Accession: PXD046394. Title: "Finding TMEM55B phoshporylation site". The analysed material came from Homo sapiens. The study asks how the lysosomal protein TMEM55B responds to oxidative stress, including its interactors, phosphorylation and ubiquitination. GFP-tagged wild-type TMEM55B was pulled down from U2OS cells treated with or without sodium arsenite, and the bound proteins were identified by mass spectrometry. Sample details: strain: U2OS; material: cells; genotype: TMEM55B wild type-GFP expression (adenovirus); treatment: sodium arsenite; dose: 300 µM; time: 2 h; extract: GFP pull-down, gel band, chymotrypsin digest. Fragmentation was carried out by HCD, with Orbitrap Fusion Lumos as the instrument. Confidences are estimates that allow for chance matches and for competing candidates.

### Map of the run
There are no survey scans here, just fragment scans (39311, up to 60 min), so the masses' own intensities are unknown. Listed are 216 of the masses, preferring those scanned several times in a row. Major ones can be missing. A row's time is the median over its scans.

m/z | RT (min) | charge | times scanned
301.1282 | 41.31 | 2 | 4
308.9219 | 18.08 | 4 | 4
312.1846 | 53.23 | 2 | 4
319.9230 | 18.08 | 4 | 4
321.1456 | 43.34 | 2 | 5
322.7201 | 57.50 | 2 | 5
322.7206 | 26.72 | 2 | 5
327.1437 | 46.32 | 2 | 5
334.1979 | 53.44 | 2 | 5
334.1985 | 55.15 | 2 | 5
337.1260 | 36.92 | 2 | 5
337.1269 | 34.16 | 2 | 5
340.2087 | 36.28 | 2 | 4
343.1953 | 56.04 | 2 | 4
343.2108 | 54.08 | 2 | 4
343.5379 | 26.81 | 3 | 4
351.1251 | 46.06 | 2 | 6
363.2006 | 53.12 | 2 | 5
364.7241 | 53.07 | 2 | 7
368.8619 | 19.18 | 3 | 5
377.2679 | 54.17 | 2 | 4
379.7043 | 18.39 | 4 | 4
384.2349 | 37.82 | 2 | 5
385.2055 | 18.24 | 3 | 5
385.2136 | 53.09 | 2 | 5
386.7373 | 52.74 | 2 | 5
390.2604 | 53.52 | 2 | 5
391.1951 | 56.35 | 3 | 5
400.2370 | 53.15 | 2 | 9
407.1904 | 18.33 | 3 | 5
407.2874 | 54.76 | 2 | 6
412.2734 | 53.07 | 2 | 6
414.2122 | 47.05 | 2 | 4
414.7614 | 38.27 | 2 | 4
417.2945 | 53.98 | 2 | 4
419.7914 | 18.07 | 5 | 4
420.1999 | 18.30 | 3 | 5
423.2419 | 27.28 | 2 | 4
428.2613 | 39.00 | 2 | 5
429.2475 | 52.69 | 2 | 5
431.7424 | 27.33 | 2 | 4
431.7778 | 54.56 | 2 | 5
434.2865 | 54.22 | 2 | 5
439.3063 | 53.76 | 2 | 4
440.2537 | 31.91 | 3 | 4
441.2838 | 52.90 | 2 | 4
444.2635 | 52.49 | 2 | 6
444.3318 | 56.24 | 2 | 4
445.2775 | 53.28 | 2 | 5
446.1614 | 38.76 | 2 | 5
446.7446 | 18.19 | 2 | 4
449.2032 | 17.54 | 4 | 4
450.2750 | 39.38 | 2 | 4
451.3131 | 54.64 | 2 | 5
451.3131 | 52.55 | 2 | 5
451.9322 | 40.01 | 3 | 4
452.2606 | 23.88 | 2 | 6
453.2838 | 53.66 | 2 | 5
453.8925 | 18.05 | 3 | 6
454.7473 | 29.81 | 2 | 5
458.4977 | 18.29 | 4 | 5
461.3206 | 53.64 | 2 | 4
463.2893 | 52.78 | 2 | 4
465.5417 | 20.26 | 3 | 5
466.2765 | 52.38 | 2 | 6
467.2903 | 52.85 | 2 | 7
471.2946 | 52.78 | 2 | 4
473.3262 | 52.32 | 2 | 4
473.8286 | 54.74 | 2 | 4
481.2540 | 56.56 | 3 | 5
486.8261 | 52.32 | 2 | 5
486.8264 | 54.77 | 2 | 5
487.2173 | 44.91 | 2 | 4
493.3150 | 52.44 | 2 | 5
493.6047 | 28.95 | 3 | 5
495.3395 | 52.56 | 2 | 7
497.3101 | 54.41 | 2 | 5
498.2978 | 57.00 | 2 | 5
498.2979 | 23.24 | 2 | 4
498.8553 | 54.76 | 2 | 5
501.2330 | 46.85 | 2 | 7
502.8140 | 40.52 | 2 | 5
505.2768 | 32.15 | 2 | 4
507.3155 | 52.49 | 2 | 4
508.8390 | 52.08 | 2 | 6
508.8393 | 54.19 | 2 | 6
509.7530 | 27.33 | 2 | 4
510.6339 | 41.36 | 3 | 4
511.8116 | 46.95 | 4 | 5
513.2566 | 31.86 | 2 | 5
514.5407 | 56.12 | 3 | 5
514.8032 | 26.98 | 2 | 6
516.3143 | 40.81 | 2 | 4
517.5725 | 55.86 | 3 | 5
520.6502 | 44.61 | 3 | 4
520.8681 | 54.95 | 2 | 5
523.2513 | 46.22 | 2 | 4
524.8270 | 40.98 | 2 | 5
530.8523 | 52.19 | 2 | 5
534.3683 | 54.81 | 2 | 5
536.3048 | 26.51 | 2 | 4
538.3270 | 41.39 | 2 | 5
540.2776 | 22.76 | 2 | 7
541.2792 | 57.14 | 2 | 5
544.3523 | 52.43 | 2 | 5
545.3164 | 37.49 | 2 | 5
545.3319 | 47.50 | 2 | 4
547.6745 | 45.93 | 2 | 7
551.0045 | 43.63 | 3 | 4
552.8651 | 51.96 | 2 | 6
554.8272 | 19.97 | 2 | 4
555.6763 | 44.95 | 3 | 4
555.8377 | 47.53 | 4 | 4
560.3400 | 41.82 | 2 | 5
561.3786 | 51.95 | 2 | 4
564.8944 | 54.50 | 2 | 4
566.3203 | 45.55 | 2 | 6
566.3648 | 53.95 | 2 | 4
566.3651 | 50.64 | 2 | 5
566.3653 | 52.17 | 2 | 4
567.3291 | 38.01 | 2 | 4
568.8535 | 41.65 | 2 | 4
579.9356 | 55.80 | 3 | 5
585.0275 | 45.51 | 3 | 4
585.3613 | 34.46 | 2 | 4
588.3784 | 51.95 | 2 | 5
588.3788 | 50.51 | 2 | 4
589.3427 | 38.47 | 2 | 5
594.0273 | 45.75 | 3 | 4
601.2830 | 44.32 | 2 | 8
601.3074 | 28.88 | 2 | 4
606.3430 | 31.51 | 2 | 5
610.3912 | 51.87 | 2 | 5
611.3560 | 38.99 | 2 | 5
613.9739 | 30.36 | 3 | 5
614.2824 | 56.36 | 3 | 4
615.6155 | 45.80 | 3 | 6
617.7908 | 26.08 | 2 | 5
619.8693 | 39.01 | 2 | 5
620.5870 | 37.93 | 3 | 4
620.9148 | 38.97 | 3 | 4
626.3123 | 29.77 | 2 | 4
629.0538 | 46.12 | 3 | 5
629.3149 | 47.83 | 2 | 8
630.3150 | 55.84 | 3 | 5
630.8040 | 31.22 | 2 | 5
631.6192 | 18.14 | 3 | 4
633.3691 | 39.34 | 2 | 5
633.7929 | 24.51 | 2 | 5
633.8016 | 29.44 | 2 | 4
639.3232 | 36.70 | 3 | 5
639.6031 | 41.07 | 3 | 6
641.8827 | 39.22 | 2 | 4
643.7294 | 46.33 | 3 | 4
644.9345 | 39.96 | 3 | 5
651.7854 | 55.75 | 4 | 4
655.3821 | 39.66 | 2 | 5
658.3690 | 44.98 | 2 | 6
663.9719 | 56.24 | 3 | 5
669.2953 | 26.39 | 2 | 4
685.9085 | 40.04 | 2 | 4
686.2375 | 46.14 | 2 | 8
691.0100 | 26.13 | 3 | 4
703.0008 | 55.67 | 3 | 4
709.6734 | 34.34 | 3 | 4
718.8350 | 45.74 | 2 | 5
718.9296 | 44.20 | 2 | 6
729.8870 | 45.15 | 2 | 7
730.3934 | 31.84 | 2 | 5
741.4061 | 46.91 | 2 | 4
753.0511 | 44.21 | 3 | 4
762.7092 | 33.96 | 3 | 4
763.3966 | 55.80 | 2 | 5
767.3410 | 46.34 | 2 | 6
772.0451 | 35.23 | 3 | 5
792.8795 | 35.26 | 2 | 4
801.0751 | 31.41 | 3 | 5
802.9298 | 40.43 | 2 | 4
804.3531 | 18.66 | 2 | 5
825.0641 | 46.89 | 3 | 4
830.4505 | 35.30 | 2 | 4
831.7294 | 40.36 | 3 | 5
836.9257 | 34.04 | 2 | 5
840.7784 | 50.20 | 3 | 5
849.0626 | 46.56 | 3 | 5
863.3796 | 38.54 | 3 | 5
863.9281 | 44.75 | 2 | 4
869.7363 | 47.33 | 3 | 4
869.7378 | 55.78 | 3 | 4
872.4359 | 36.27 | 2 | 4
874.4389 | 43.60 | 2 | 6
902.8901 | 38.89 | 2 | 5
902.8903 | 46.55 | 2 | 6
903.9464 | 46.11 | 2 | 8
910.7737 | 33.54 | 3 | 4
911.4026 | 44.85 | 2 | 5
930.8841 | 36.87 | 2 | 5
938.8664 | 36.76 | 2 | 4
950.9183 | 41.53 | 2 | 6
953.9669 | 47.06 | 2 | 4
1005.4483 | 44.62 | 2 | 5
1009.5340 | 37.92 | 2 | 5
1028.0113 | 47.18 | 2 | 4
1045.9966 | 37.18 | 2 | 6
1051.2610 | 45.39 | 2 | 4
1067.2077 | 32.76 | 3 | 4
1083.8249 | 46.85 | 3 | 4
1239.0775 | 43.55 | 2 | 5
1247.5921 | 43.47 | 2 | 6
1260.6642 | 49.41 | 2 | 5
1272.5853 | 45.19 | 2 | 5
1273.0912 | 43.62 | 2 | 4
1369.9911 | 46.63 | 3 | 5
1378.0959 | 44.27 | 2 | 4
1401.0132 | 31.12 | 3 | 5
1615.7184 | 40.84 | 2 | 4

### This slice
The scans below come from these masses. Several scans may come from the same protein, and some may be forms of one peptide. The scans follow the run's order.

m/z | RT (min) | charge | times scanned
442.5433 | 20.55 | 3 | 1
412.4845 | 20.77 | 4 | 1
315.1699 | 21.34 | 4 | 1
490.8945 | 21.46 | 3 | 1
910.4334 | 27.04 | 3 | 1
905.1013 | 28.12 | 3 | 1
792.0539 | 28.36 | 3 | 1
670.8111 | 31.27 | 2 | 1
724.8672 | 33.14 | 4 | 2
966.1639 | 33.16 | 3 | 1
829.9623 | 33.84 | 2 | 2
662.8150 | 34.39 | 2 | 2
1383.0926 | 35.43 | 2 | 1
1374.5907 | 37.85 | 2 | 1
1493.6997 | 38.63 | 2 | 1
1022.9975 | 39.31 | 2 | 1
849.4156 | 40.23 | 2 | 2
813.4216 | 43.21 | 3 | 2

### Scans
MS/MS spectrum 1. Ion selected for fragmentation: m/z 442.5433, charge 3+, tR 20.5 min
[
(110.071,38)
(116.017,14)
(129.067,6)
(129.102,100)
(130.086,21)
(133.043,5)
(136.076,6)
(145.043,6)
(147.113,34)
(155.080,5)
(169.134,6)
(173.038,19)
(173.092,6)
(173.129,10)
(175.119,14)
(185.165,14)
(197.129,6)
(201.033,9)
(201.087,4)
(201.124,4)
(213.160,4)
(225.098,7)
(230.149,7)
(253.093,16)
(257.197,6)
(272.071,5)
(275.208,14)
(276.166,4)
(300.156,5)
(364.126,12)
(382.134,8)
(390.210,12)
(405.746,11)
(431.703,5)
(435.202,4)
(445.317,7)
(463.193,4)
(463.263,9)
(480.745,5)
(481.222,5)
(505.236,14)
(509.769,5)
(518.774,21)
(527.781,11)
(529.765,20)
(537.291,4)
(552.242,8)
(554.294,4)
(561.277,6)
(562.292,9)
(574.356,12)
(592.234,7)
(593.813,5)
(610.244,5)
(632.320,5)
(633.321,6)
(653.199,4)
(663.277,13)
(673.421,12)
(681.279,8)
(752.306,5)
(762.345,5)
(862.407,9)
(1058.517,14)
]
Fragment annotation:
y1 +K 147.113
y2 +K 275.208
y4 +AV 445.317
y5 +E 574.356
y6 +V 673.421
y7^2+ +H 405.746
y8^2+ +D 463.263
y9^2+ +E 527.781
b2 +C(+39.99)G 201.033
b3 +A 272.071
b6 +EDH 653.199
y1-18 129.102
y1-17 130.086
y2-18 257.197
y9-18^2+ 518.774
y10-18^2+ 554.294
a1 116.017
a2 173.038
int VEA 300.156
int EDH-18 364.126
int EDH 382.134
imm H 110.071
Peptide: C(+39.99)GAEDHVEAVKK
ID confidence: medium
From: Alanyl-tRNA editing protein Aarsd1 (AARSD1, Q9BTE6), if the peptide is right

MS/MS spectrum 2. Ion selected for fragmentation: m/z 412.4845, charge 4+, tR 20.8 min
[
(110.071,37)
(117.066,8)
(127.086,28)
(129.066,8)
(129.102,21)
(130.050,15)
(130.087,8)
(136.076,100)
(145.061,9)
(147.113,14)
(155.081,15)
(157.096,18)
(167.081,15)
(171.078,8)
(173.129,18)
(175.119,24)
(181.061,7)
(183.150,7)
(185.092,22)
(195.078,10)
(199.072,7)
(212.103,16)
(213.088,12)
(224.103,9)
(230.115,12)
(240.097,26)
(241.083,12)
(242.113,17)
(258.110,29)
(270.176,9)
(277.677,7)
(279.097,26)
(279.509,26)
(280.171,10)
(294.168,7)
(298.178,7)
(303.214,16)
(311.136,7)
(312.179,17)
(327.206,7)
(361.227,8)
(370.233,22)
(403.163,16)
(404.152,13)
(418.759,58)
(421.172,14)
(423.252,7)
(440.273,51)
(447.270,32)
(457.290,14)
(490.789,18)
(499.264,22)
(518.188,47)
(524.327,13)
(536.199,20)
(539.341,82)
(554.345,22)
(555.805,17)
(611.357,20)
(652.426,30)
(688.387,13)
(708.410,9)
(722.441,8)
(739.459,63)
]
Fragment annotation:
y1 +R 175.119
y2 +K 303.214
y4 +PG 457.290
y5 +P 554.345
y5^2+ 277.677
y12^2+ 688.387
Peptide: IGTPTRPC(+57.02)PLPPGKR
ID confidence: fairly high
From: Epidermal growth factor receptor substrate 15 (EPS15, P42566)
Probably co-isolated: QEYDESGPSIVHRK (4+), giving y1 147.113, b2 258.110, b3 421.172, y3 440.273, b4 536.199, y4 539.341, y5 652.426, y6 739.459

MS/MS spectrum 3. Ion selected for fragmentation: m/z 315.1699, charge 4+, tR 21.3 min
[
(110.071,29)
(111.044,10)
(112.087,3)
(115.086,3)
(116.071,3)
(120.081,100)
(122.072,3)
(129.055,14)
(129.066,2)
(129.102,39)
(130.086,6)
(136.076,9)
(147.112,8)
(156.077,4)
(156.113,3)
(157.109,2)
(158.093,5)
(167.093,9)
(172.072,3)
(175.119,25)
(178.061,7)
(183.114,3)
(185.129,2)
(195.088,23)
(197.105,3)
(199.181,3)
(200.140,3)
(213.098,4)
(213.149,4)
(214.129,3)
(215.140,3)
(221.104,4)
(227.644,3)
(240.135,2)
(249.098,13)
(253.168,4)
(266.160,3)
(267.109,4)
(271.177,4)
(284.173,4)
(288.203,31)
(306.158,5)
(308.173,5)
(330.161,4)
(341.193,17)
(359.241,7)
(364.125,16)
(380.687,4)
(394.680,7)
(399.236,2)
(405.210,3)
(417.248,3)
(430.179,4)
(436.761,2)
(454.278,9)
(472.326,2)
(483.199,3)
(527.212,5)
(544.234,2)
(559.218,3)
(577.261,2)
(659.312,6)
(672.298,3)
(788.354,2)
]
Fragment annotation:
y1 +K 147.112
y2 +H 284.173
y3 +G 341.193
y4 +L 454.278
y4^2+ 227.644
b3 +FKE 405.210
b5 +DG 577.261
y1-18 129.102
y1-17 130.086
y2-18 266.160
int LGH 308.173
imm H 110.071
imm F 120.081
Peptide: FKEDGNILGHK
ID confidence: fairly high
From: Green fluorescent protein (GFP, P42212, Aequorea victoria)

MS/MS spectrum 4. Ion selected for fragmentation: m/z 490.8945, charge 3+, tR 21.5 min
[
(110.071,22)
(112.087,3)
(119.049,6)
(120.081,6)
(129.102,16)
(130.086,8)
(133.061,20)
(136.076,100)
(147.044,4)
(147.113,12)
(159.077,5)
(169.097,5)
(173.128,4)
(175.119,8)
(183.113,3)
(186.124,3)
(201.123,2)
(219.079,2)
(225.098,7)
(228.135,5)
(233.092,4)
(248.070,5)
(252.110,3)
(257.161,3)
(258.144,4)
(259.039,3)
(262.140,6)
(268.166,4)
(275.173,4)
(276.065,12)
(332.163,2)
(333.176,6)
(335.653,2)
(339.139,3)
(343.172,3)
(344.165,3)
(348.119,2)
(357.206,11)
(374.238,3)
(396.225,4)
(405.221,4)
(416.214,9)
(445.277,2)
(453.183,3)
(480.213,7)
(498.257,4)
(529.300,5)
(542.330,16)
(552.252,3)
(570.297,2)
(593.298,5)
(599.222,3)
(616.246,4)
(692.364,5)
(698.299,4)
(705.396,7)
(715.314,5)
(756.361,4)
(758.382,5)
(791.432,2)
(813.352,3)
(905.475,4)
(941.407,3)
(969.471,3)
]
Fragment annotation:
y1 +K 147.113
y2 +D 262.140
y3 +A 333.176
y4 +M(+15.99) 480.213
y5 +I 593.298
y6 +Y 756.361
y8 +NV 969.471
b5 616.246
b6 +V 715.314
y1-18 129.102
y1-17 130.086
y4-64 416.214
y5-64 529.300
y6-64 692.364
y7-64 791.432
y8-64 905.475
b3-17 348.119
b5-17 599.222
int M(+15.99)A 219.079
int SH 225.098
int HN 252.110
int IM(+15.99)A 332.163
int NSH 339.139
int NSHN 453.183
imm H 110.071
imm Y 136.076
Peptide: YNSHNVYIM(+15.99)ADK
ID confidence: high
From: Green fluorescent protein (GFP, P42212, Aequorea victoria)

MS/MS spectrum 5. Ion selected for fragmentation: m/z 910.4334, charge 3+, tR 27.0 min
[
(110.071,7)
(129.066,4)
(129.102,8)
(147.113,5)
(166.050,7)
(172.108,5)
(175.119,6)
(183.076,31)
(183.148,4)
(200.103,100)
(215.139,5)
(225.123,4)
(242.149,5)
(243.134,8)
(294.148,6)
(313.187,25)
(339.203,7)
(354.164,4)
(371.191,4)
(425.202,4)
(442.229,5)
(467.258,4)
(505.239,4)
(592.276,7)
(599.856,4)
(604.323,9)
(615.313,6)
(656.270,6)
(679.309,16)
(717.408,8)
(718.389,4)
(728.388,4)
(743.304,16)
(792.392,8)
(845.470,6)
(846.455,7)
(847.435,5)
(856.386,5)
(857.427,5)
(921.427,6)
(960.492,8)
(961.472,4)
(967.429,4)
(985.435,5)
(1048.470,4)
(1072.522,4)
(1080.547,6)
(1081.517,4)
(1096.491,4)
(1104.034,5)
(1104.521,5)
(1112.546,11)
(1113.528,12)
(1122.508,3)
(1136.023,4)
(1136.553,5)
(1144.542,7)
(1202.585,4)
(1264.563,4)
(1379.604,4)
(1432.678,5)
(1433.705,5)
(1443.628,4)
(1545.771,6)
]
Fragment annotation:
y1 +K 147.113
y2 +M(+15.99) 294.148
y5 +SM(+15.99)Q 656.270
y6 +S 743.304
y7 +I 856.386
y8 +E 985.435
y19^2+ 1144.542
b2 +AQ 200.103
b3 +L 313.187
b4 +E 442.229
y1-18 129.102
y5-64 592.276
y6-64 679.309
y7-64 792.392
y8-18 967.429
y12-64 1379.604
y19-17^2+ 1136.023
b2-17 183.076
b4-17 425.202
b19-17^2+ 1072.522
a2 172.108
int LE-28 215.139
int LE-18 225.123
int QL 242.149
int LE 243.134
int PLQ 339.203
int QLE 371.191
int PLQQ 467.258
int PLQQH 604.323
int PLQQHL 717.408
imm H 110.071
Peptide: AQLEPLQQHLQDSQQEISSM(+15.99)QM(+15.99)K
ID confidence: fairly high
From: Epidermal growth factor receptor substrate 15 (EPS15, P42566)

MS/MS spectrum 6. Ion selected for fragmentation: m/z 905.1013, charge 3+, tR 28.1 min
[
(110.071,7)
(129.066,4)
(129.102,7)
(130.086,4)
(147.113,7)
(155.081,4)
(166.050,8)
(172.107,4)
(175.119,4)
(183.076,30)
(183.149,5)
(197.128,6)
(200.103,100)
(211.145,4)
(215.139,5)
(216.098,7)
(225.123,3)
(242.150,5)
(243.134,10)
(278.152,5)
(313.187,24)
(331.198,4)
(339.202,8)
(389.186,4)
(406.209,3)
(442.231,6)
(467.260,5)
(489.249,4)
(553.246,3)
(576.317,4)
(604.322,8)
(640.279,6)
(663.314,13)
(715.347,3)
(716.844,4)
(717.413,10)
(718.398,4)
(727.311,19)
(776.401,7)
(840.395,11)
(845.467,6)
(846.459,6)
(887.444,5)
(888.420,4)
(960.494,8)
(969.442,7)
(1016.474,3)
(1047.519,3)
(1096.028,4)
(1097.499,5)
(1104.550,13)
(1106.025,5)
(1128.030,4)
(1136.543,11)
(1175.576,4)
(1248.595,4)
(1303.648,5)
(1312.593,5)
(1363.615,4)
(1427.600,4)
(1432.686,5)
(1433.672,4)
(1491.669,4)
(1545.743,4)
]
Compared with scan 5, the neutral mass is about 16.00 Da lighter. The peaks in common include that scan's b2, b3, b4 and y1. Moved by the same mass: scan 5's y2 to 278.152, y5 to 640.279, y6 to 727.311, y7 to 840.395, y8 to 969.442.
Fragment annotation:
y1 +K 147.113
y2 +M 278.152
y3 +Q 406.209
y4 +M(+15.99) 553.246
y5 +S 640.279
y6 +S 727.311
y7 +I 840.395
y8 +E 969.442
y9 +Q 1097.499
y11 +SQ 1312.593
y12 +D 1427.600
y19^2+ 1136.543
b2 +AQ 200.103
b3 +L 313.187
b4 +E 442.231
y1-18 129.102
y1-17 130.086
y3-17 389.186
y4-64 489.249
y6-64 663.314
y7-64 776.401
y12-64 1363.615
y13-64 1491.669
y19-17^2+ 1128.030
y21-18^2+ 1248.595
b2-17 183.076
a2 172.107
int PL-28 183.149
int PL 211.145
int LE-28 215.139
int SQ 216.098
int LE-18 225.123
int QL 242.150
int LE 243.134
int PLQ 339.202
int PLQQ 467.260
int PLQQH 604.322
imm H 110.071
Peptide: AQLEPLQQHLQDSQQEISSM(+15.99)QMK
ID confidence: high
From: Epidermal growth factor receptor substrate 15 (EPS15, P42566)

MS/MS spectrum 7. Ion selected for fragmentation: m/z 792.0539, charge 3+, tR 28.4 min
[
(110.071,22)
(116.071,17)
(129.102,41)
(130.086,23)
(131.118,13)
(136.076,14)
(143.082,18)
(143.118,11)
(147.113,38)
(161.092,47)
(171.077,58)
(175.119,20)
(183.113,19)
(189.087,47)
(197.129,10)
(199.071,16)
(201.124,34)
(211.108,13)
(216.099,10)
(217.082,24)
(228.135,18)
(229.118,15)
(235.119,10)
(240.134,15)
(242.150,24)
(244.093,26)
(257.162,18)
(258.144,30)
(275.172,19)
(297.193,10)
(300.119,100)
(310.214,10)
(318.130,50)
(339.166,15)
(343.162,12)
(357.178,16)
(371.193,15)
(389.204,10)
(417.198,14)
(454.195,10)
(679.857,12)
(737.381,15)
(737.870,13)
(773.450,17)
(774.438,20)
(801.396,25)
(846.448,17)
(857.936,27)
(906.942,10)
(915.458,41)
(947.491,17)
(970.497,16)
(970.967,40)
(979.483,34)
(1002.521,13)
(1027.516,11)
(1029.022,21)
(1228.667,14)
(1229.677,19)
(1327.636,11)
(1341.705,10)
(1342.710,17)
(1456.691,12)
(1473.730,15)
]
Fragment annotation:
y1 +K 147.113
y2 +Q 275.172
y8 1002.521
y10 +VQ 1229.677
y11^2+ +E 679.857
y12 +D 1473.730
y13^2+ +Q 801.396
y14^2+ +L 857.936
y15^2+ +D 915.458
y16^2+ +Q 979.483
y17^2+ +V 1029.022
b2 +TS 189.087
b3 +E 318.130
b4 +V 417.198
y1-18 129.102
y1-17 130.086
y2-18 257.162
y2-17 258.144
y12-17 1456.691
y15-17^2+ 906.942
y16-17^2+ 970.967
b2-18 171.077
b3-18 300.119
a2 161.092
a4 389.204
int SE-18 199.071
int EV-28 201.124
int EV-18 211.108
int NT 216.099
int SE 217.082
int VQ 228.135
int EV 229.118
int QD 244.093
int EVQ-18 339.166
int VQD 343.162
int EVQ 357.178
Peptide: TSEVQDLQDEVQRENTNLQK
ID confidence: high
From: Epidermal growth factor receptor substrate 15 (EPS15, P42566)
Probably co-isolated: LQNPAITGPAVPYSR (2+), giving y1 175.119, b2 242.150, y8 846.448, y9 947.491, y12 1228.667, y13 1342.710

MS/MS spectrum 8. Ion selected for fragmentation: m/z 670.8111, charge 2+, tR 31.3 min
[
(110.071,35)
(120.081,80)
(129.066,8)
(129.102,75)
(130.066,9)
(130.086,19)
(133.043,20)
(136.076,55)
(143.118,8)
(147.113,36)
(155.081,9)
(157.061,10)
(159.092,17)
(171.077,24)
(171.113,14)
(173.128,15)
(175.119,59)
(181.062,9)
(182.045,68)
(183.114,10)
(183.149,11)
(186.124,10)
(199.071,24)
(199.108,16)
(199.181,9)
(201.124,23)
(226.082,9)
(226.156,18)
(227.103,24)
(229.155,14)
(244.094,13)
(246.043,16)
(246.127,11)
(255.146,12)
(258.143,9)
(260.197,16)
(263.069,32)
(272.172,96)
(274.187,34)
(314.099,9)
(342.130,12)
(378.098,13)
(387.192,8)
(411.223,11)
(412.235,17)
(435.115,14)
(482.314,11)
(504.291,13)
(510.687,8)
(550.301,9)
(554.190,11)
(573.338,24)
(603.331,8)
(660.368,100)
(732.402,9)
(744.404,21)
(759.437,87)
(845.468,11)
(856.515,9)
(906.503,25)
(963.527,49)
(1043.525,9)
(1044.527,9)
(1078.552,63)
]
Fragment annotation:
y1 +R 175.119
y2 +V 274.187
y5 +GLE 573.338
y6 +S 660.368
y7 +V 759.437
y8 +F 906.503
y9 +G 963.527
y10 +D 1078.552
b2 +DM(+15.99) 263.069
b3 +D 378.098
b4 +G 435.115
b2-64 199.071
b3-64 314.099
int SGL 258.143
imm F 120.081
Peptide: DM(+15.99)DGFVSGLEVR
ID confidence: high
From: Epidermal growth factor receptor substrate 15 (EPS15, P42566)

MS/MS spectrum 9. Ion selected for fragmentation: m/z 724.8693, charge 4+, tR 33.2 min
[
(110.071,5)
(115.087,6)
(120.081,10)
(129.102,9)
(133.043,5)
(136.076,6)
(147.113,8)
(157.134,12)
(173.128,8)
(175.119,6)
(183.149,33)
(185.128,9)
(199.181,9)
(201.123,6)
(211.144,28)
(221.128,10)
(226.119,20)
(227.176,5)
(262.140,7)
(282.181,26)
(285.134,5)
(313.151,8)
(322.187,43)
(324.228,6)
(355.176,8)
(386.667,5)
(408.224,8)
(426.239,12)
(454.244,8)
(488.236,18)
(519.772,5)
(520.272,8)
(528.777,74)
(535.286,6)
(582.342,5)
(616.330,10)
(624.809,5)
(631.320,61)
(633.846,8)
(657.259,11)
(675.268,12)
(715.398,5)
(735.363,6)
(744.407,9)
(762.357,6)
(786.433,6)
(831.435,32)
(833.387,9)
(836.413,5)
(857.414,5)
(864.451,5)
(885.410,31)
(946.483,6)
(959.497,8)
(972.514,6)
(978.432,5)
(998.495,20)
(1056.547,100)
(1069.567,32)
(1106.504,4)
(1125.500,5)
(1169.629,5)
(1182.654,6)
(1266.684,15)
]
Fragment annotation:
y1 +K 147.113
y2 +D 262.140
y4 +PE 488.236
y5 +K 616.330
y6 +V 715.398
y7 +A 786.433
y8 +W 972.514
y9 +P 1069.567
y9^2+ 535.286
y10 +L 1182.654
b2 +FH 285.134
b6 675.268
b7^2+ +P 386.667
b8 +L 885.410
b9 +L 998.495
y1-18 129.102
b6-18 657.259
a8 857.414
int PLL 324.228
int PWA 355.176
int PWAV 454.244
int PWAVK 582.342
imm H 110.071
imm F 120.081
Peptide: FHDTSSPLLISGTSAAELPWAVKPEDK
ID confidence: fairly high
From: Epidermal growth factor receptor substrate 15 (EPS15, P42566)

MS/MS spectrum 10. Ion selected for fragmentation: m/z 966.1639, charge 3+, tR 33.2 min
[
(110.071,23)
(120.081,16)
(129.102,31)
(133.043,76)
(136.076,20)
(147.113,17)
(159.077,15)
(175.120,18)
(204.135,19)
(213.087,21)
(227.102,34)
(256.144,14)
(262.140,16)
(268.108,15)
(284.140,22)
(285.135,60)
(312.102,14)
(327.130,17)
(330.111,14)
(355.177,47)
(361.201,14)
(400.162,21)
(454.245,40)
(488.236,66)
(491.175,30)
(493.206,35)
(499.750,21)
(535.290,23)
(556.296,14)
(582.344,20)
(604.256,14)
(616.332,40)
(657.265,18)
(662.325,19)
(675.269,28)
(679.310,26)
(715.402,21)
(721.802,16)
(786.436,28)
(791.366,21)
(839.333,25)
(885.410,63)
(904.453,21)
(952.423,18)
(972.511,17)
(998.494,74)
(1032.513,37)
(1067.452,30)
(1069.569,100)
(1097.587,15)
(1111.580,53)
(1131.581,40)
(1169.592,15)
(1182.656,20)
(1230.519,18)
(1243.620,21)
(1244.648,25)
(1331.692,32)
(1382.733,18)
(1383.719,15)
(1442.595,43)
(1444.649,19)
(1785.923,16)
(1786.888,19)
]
Same neutral mass as scan 9, in a different charge state and at about the same time. The peaks in common include that scan's y4, y5, y6, y7, y8, y9, y9^2+ and y10.
Fragment annotation:
y1 +K 147.113
y2 +D 262.140
y4 +PE 488.236
y5 +K 616.332
y6 +V 715.402
y7 +A 786.436
y8 +W 972.511
y9 +P 1069.569
y9^2+ 535.290
y10 +L 1182.656
y12 +AE 1382.733
b2 +FH 285.135
b3 +D 400.162
b6 +TSS 675.269
b8 +PL 885.410
b9 +L 998.494
b9^2+ 499.750
b10 +I 1111.580
b10^2+ 556.296
y1-18 129.102
b6-18 657.265
b24-18^2+ 1244.648
int GT 159.077
int PE 227.102
int PW-28 256.144
int PW 284.140
int PWA 355.177
int PWAV 454.245
int PWAVK 582.344
imm H 110.071
imm F 120.081
Peptide: FHDTSSPLLISGTSAAELPWAVKPEDK
ID confidence: high
From: Epidermal growth factor receptor substrate 15 (EPS15, P42566)

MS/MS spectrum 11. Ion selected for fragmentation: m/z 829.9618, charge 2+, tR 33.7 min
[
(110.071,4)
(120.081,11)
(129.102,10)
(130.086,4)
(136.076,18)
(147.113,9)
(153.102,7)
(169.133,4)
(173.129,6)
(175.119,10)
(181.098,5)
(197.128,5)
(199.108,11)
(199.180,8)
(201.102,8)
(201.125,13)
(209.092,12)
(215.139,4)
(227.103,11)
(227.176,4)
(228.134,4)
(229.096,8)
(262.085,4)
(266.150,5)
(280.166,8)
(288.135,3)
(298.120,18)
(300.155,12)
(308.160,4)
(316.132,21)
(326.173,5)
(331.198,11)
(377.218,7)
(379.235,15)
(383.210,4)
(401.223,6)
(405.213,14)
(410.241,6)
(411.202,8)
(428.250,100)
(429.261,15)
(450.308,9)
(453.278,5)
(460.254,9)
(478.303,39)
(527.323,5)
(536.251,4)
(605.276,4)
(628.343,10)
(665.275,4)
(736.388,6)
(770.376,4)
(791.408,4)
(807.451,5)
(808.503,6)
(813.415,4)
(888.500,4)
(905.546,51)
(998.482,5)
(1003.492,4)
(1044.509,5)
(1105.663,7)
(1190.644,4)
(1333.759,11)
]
Fragment annotation:
y1 +K 147.113
y3 +PS 331.198
y4 +P 428.250
y5 +V 527.323
y9 905.546
y9^2+ 453.278
y11 +SL 1105.663
y13 +PM 1333.759
b2 +EP 227.103
b3 +V 326.173
y1-18 129.102
y1-17 130.086
y4-18 410.241
b2-18 209.092
b3-18 308.160
b4-18 405.213
b5-18 536.251
a2 199.108
int PV-28 169.133
int SL-28 173.129
int PV 197.128
int SL 201.125
int PPA 266.150
int PMS-18 298.120
int PMS 316.132
int LPPA 379.235
int PPALV 478.303
Peptide: EPVPMSLPPALVPPSK
ID confidence: high
From: Epidermal growth factor receptor substrate 15 (EPS15, P42566)

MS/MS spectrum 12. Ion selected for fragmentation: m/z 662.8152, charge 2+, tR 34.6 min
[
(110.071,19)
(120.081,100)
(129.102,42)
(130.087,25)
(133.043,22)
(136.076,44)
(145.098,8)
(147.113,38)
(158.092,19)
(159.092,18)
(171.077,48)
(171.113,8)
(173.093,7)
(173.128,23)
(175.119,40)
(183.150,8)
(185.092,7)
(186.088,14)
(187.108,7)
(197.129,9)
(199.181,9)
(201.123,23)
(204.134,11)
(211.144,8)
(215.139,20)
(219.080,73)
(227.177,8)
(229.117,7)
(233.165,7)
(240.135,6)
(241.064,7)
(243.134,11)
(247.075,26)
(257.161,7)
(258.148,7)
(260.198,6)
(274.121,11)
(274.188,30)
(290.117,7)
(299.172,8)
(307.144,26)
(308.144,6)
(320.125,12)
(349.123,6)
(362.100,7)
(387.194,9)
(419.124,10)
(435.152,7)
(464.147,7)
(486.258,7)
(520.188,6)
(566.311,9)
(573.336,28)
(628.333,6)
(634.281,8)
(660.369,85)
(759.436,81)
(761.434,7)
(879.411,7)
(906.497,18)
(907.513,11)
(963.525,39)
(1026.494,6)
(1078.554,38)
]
Relative to scan 8, the neutral mass is about 15.99 Da lighter. The peaks in common include scan 8's y1, y2, y5, y6, y7, y8, y9 and y10. Shifted by that mass: that scan's b2 to 247.075, b3 to 362.100, b4 to 419.124.
Fragment annotation:
y1 +R 175.119
y2 +V 274.188
y5 +GLE 573.336
y6 +S 660.369
y7 +V 759.436
y8 +F 906.497
y9 +G 963.525
y10 +D 1078.554
b2 +DM 247.075
b3 +D 362.100
b4 +G 419.124
y1-17 158.092
y2-17 257.161
a2 219.080
int GL 171.113
int VS 187.108
int EV-28 201.123
int LE-28 215.139
int EV 229.117
int LE 243.134
int DGF 320.125
imm F 120.081
Peptide: DMDGFVSGLEVR
ID confidence: high
From: Epidermal growth factor receptor substrate 15 (EPS15, P42566)

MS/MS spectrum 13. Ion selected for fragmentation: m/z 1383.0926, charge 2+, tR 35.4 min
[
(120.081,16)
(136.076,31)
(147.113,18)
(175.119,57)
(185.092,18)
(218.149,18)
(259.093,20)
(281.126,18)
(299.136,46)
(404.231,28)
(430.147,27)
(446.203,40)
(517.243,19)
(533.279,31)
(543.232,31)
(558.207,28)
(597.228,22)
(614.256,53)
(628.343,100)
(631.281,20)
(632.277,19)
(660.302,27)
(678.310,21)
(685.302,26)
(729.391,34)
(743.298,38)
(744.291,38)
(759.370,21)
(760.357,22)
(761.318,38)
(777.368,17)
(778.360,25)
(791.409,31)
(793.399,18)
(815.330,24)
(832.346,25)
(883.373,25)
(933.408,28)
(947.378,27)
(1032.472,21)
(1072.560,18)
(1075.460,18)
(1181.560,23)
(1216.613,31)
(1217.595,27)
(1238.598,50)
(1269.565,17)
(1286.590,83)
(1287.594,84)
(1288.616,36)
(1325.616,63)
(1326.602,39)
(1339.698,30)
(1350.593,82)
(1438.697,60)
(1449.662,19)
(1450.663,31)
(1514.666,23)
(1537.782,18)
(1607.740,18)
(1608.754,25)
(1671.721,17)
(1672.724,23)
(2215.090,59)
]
Fragment annotation:
y1 +K 147.113
y2 +A 218.149
y3 +W 404.231
y4 +E 533.279
y6 +M(+15.99)I 793.399
y11 1350.593
y14 +SAY 1671.721
b7 761.318
b8 +A 832.346
y5-18 628.343
y6-64 729.391
y11-64 1286.590
y12-64 1449.662
b7-18 743.298
b7-17 744.291
b8-17 815.330
b10-18 1075.460
int PSN-18 281.126
int PSN 299.136
int PSNF 446.203
int PSNFA 517.243
int PSEED 558.207
int PSNFAN 631.281
imm F 120.081
imm Y 136.076
y11-64 M+1 1287.594
y12-64 M+1 1450.663
y14 M+1 1672.724
Peptide: EADPSNFANFSAYPSEEDM(+15.99)IEWAK picked at isotope +1
ID confidence: fairly high
From: Epidermal growth factor receptor substrate 15 (EPS15, P42566)

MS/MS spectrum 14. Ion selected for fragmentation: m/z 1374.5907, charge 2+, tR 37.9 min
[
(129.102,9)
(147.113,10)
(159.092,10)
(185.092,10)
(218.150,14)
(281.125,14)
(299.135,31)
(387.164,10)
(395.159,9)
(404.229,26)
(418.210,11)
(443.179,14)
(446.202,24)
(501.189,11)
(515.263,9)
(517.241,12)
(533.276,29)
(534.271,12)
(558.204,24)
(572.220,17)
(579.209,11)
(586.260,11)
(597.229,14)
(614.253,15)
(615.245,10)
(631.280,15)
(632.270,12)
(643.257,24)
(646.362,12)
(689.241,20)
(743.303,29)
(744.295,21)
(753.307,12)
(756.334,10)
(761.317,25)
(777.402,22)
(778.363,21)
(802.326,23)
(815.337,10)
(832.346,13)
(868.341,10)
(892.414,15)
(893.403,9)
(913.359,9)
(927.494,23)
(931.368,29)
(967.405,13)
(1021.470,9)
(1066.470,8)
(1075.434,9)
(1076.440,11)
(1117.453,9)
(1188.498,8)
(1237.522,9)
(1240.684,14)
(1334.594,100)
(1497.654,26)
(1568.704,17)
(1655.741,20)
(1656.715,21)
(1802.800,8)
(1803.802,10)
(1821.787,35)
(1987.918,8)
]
Fragment annotation:
y1 +K 147.113
y2 +A 218.150
y3 +W 404.229
y4 +E 533.276
y5 +I 646.362
y6 +M 777.402
y7 +D 892.414
y8 +E 1021.470
y10 +SE 1237.522
y11 +P 1334.594
y12 +Y 1497.654
y13 +A 1568.704
y14 +S 1655.741
y15 +F 1802.800
b6 614.253
b7 +F 761.317
b8 +A 832.346
y1-18 129.102
y4-18 515.263
y15-17^2+ 893.403
b4-18 395.159
b7-18 743.303
b7-17 744.295
b10-18 1075.434
b10-17 1076.440
int PS 185.092
int PSN-18 281.125
int PSN 299.135
int PSEE 443.179
int PSNF 446.202
int PSNFA 517.241
int PSEED 558.204
imm W 159.092
y15 M+1 1803.802
Peptide: EADPSNFANFSAYPSEEDMIEWAK
ID confidence: high
From: Epidermal growth factor receptor substrate 15 (EPS15, P42566)

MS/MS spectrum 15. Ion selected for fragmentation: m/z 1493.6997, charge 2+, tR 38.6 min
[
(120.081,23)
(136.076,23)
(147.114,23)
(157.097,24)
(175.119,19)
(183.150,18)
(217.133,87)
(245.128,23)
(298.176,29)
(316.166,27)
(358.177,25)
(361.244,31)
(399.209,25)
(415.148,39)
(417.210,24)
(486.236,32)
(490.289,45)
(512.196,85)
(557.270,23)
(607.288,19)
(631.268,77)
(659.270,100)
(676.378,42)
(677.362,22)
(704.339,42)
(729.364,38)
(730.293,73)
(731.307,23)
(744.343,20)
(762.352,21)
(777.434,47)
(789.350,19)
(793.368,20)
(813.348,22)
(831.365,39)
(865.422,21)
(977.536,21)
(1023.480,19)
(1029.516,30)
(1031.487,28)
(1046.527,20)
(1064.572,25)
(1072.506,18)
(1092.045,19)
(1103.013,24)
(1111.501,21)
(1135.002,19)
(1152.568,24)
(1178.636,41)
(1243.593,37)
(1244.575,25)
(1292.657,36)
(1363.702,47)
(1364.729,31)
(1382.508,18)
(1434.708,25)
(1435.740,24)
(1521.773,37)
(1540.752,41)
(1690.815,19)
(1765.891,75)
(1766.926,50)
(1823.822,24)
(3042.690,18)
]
Fragment annotation:
y1 +K 147.114
y3 +TL 361.244
y4 +E 490.289
y6 +SV 676.378
y7 +T 777.434
y9 +SI 977.536
y10 +S 1064.572
y11 +N 1178.636
y12 +N 1292.657
y13 +A 1363.702
y15 +SA 1521.773
y17 +PF 1765.891
b4 415.148
b5 +P 512.196
b6 +F 659.270
b7 +A 730.293
b8 +T 831.365
b8-18 813.348
a6 631.268
int PF-28 217.133
int PF 245.128
int PFA 316.166
int PFAT 417.210
imm F 120.081
Peptide: (-17.03)-QSTDPFATSSTDPFSAANNSSITSVETLK
ID confidence: high
From: Epidermal growth factor receptor substrate 15 (EPS15, P42566)

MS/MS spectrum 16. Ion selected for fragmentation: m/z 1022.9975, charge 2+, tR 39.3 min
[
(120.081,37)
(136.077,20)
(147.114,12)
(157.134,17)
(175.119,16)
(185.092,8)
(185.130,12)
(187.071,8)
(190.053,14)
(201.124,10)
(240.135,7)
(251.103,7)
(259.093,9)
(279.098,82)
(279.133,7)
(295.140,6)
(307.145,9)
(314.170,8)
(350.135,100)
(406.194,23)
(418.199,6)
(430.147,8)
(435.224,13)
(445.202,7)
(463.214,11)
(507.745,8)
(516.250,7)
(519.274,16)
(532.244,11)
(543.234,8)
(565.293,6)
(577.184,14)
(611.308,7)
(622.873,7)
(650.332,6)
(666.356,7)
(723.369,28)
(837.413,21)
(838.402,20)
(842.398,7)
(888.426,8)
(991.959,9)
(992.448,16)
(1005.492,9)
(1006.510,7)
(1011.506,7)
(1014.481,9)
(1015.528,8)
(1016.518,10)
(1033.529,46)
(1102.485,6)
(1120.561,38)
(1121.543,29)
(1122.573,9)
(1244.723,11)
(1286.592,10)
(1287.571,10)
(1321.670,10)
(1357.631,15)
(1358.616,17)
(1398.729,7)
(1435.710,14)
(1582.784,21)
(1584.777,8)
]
Fragment annotation:
y1 +K 147.114
y4 +SGD 406.194
y5 +L 519.274
y6 +F 666.356
y7 +G 723.369
y8 +N 837.413
y10 +PV 1033.529
y11 +S 1120.561
y14 +DSL 1435.710
y15 +F 1582.784
b2 +YD 279.098
b3 +A 350.135
b4 +I 463.214
y10-18 1015.528
y10-17 1016.518
b4-18 445.202
a2 251.103
a4 435.224
parent-17^2+ 1014.481
int AI-28 157.134
int SP 185.092
int AI 185.130
int DA 187.071
int SL 201.124
imm F 120.081
imm Y 136.077
Peptide: YDAIFDSLSPVNGFLSGDK
ID confidence: high
From: Epidermal growth factor receptor substrate 15 (EPS15, P42566)

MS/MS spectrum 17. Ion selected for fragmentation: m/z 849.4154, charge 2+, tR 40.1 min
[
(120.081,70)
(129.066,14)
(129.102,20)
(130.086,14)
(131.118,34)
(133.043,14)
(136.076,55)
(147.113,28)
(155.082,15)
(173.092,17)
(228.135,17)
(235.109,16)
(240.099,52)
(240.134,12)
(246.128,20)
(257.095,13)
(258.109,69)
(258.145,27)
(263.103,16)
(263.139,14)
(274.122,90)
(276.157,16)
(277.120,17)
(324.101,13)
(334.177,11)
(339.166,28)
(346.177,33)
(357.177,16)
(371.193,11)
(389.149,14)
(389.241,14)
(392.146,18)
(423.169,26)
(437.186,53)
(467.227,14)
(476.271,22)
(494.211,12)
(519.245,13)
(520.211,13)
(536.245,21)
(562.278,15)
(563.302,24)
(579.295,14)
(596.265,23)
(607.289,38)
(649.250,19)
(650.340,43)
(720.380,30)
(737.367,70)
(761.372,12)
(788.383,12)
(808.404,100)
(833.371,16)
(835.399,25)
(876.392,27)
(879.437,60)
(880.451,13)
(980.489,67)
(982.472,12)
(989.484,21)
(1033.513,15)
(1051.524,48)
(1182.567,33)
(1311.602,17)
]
Fragment annotation:
y1 +K 147.113
y4 +DEQ 519.245
y6 +EL 761.372
y7 +D 876.392
y8 +L 989.484
b2 +(-17.03)-QQ 240.099
b3 +V 339.166
b4 +Q 467.227
b5 +E 596.265
y1-18 129.102
y1-17 130.086
y2-17 258.145
Peptide: (-17.03)-QQVQELLDELDEQK
ID confidence: fairly high
From: Epidermal growth factor receptor substrate 15 (EPS15, P42566)

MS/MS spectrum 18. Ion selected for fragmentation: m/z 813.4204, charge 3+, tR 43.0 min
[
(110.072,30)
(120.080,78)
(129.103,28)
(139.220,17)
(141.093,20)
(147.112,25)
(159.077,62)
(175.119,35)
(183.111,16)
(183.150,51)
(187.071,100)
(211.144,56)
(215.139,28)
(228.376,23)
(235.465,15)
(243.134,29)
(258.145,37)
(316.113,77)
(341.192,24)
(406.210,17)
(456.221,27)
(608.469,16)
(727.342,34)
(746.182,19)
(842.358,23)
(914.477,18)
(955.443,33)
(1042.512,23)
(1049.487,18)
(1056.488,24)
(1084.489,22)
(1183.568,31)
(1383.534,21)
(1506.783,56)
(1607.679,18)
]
Fragment annotation:
y1 +K 147.112
y3 +GH 341.192
y4 +N(+0.98) 456.221
y7 +GDV 727.342
y8 +D 842.358
y9 +L 955.443
y10 +E 1084.489
y11 +V 1183.568
y14 +PIL 1506.783
b2 +GE 187.071
b3 +E 316.113
y1-18 129.103
b9-18 914.477
a2 159.077
int PI-28 183.150
int PI 211.144
int EL-28 215.139
int EL 243.134
int TGV 258.145
imm H 110.072
imm F 120.080
Peptide: GEELFTGVVPILVELDGDVN(+0.98)GHK
ID confidence: high
From: Green fluorescent protein (GFP, P42212, Aequorea victoria)

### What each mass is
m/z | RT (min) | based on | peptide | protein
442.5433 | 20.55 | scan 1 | C(+39.99)GAEDHVEAVKK (uncertain) | AARSD1, if the peptide is right
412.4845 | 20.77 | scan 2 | IGTPTRPC(+57.02)PLPPGKR | EPS15
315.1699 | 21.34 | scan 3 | FKEDGNILGHK | GFP
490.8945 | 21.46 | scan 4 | YNSHNVYIM(+15.99)ADK | GFP
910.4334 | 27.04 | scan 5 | AQLEPLQQHLQDSQQEISSM(+15.99)QM(+15.99)K | EPS15
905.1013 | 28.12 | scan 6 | AQLEPLQQHLQDSQQEISSM(+15.99)QMK | EPS15
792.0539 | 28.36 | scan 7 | TSEVQDLQDEVQRENTNLQK | EPS15
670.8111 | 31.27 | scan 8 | DM(+15.99)DGFVSGLEVR | EPS15
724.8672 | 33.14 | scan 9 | FHDTSSPLLISGTSAAELPWAVKPEDK | EPS15
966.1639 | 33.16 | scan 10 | FHDTSSPLLISGTSAAELPWAVKPEDK | EPS15
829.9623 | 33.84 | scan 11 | EPVPMSLPPALVPPSK | EPS15
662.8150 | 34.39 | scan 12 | DMDGFVSGLEVR | EPS15
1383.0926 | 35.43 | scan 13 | EADPSNFANFSAYPSEEDM(+15.99)IEWAK picked at isotope +1 | EPS15
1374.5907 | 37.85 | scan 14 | EADPSNFANFSAYPSEEDMIEWAK | EPS15
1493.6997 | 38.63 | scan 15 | (-17.03)-QSTDPFATSSTDPFSAANNSSITSVETLK | EPS15
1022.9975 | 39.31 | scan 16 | YDAIFDSLSPVNGFLSGDK | EPS15
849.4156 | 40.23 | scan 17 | (-17.03)-QQVQELLDELDEQK | EPS15
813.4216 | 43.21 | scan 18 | GEELFTGVVPILVELDGDVN(+0.98)GHK | GFP

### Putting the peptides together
- Scans 2, 5, 6, 7, 8, 9, 10, 11, 12, 13, 14, 15, 16 and 17: 10 peptides of Epidermal growth factor receptor substrate 15 (EPS15, P42566). These scans cover residues 103-129, 132-150, 199-214, 238-249, 367-386, 392-405, 473-495, 661-689, 775-789 and 837-860 of its 896 residues.
- Scans 3, 4 and 18: 3 peptides of Green fluorescent protein (GFP, P42212, Aequorea victoria). These scans cover residues 4-26, 130-140 and 145-156 of its 238 residues.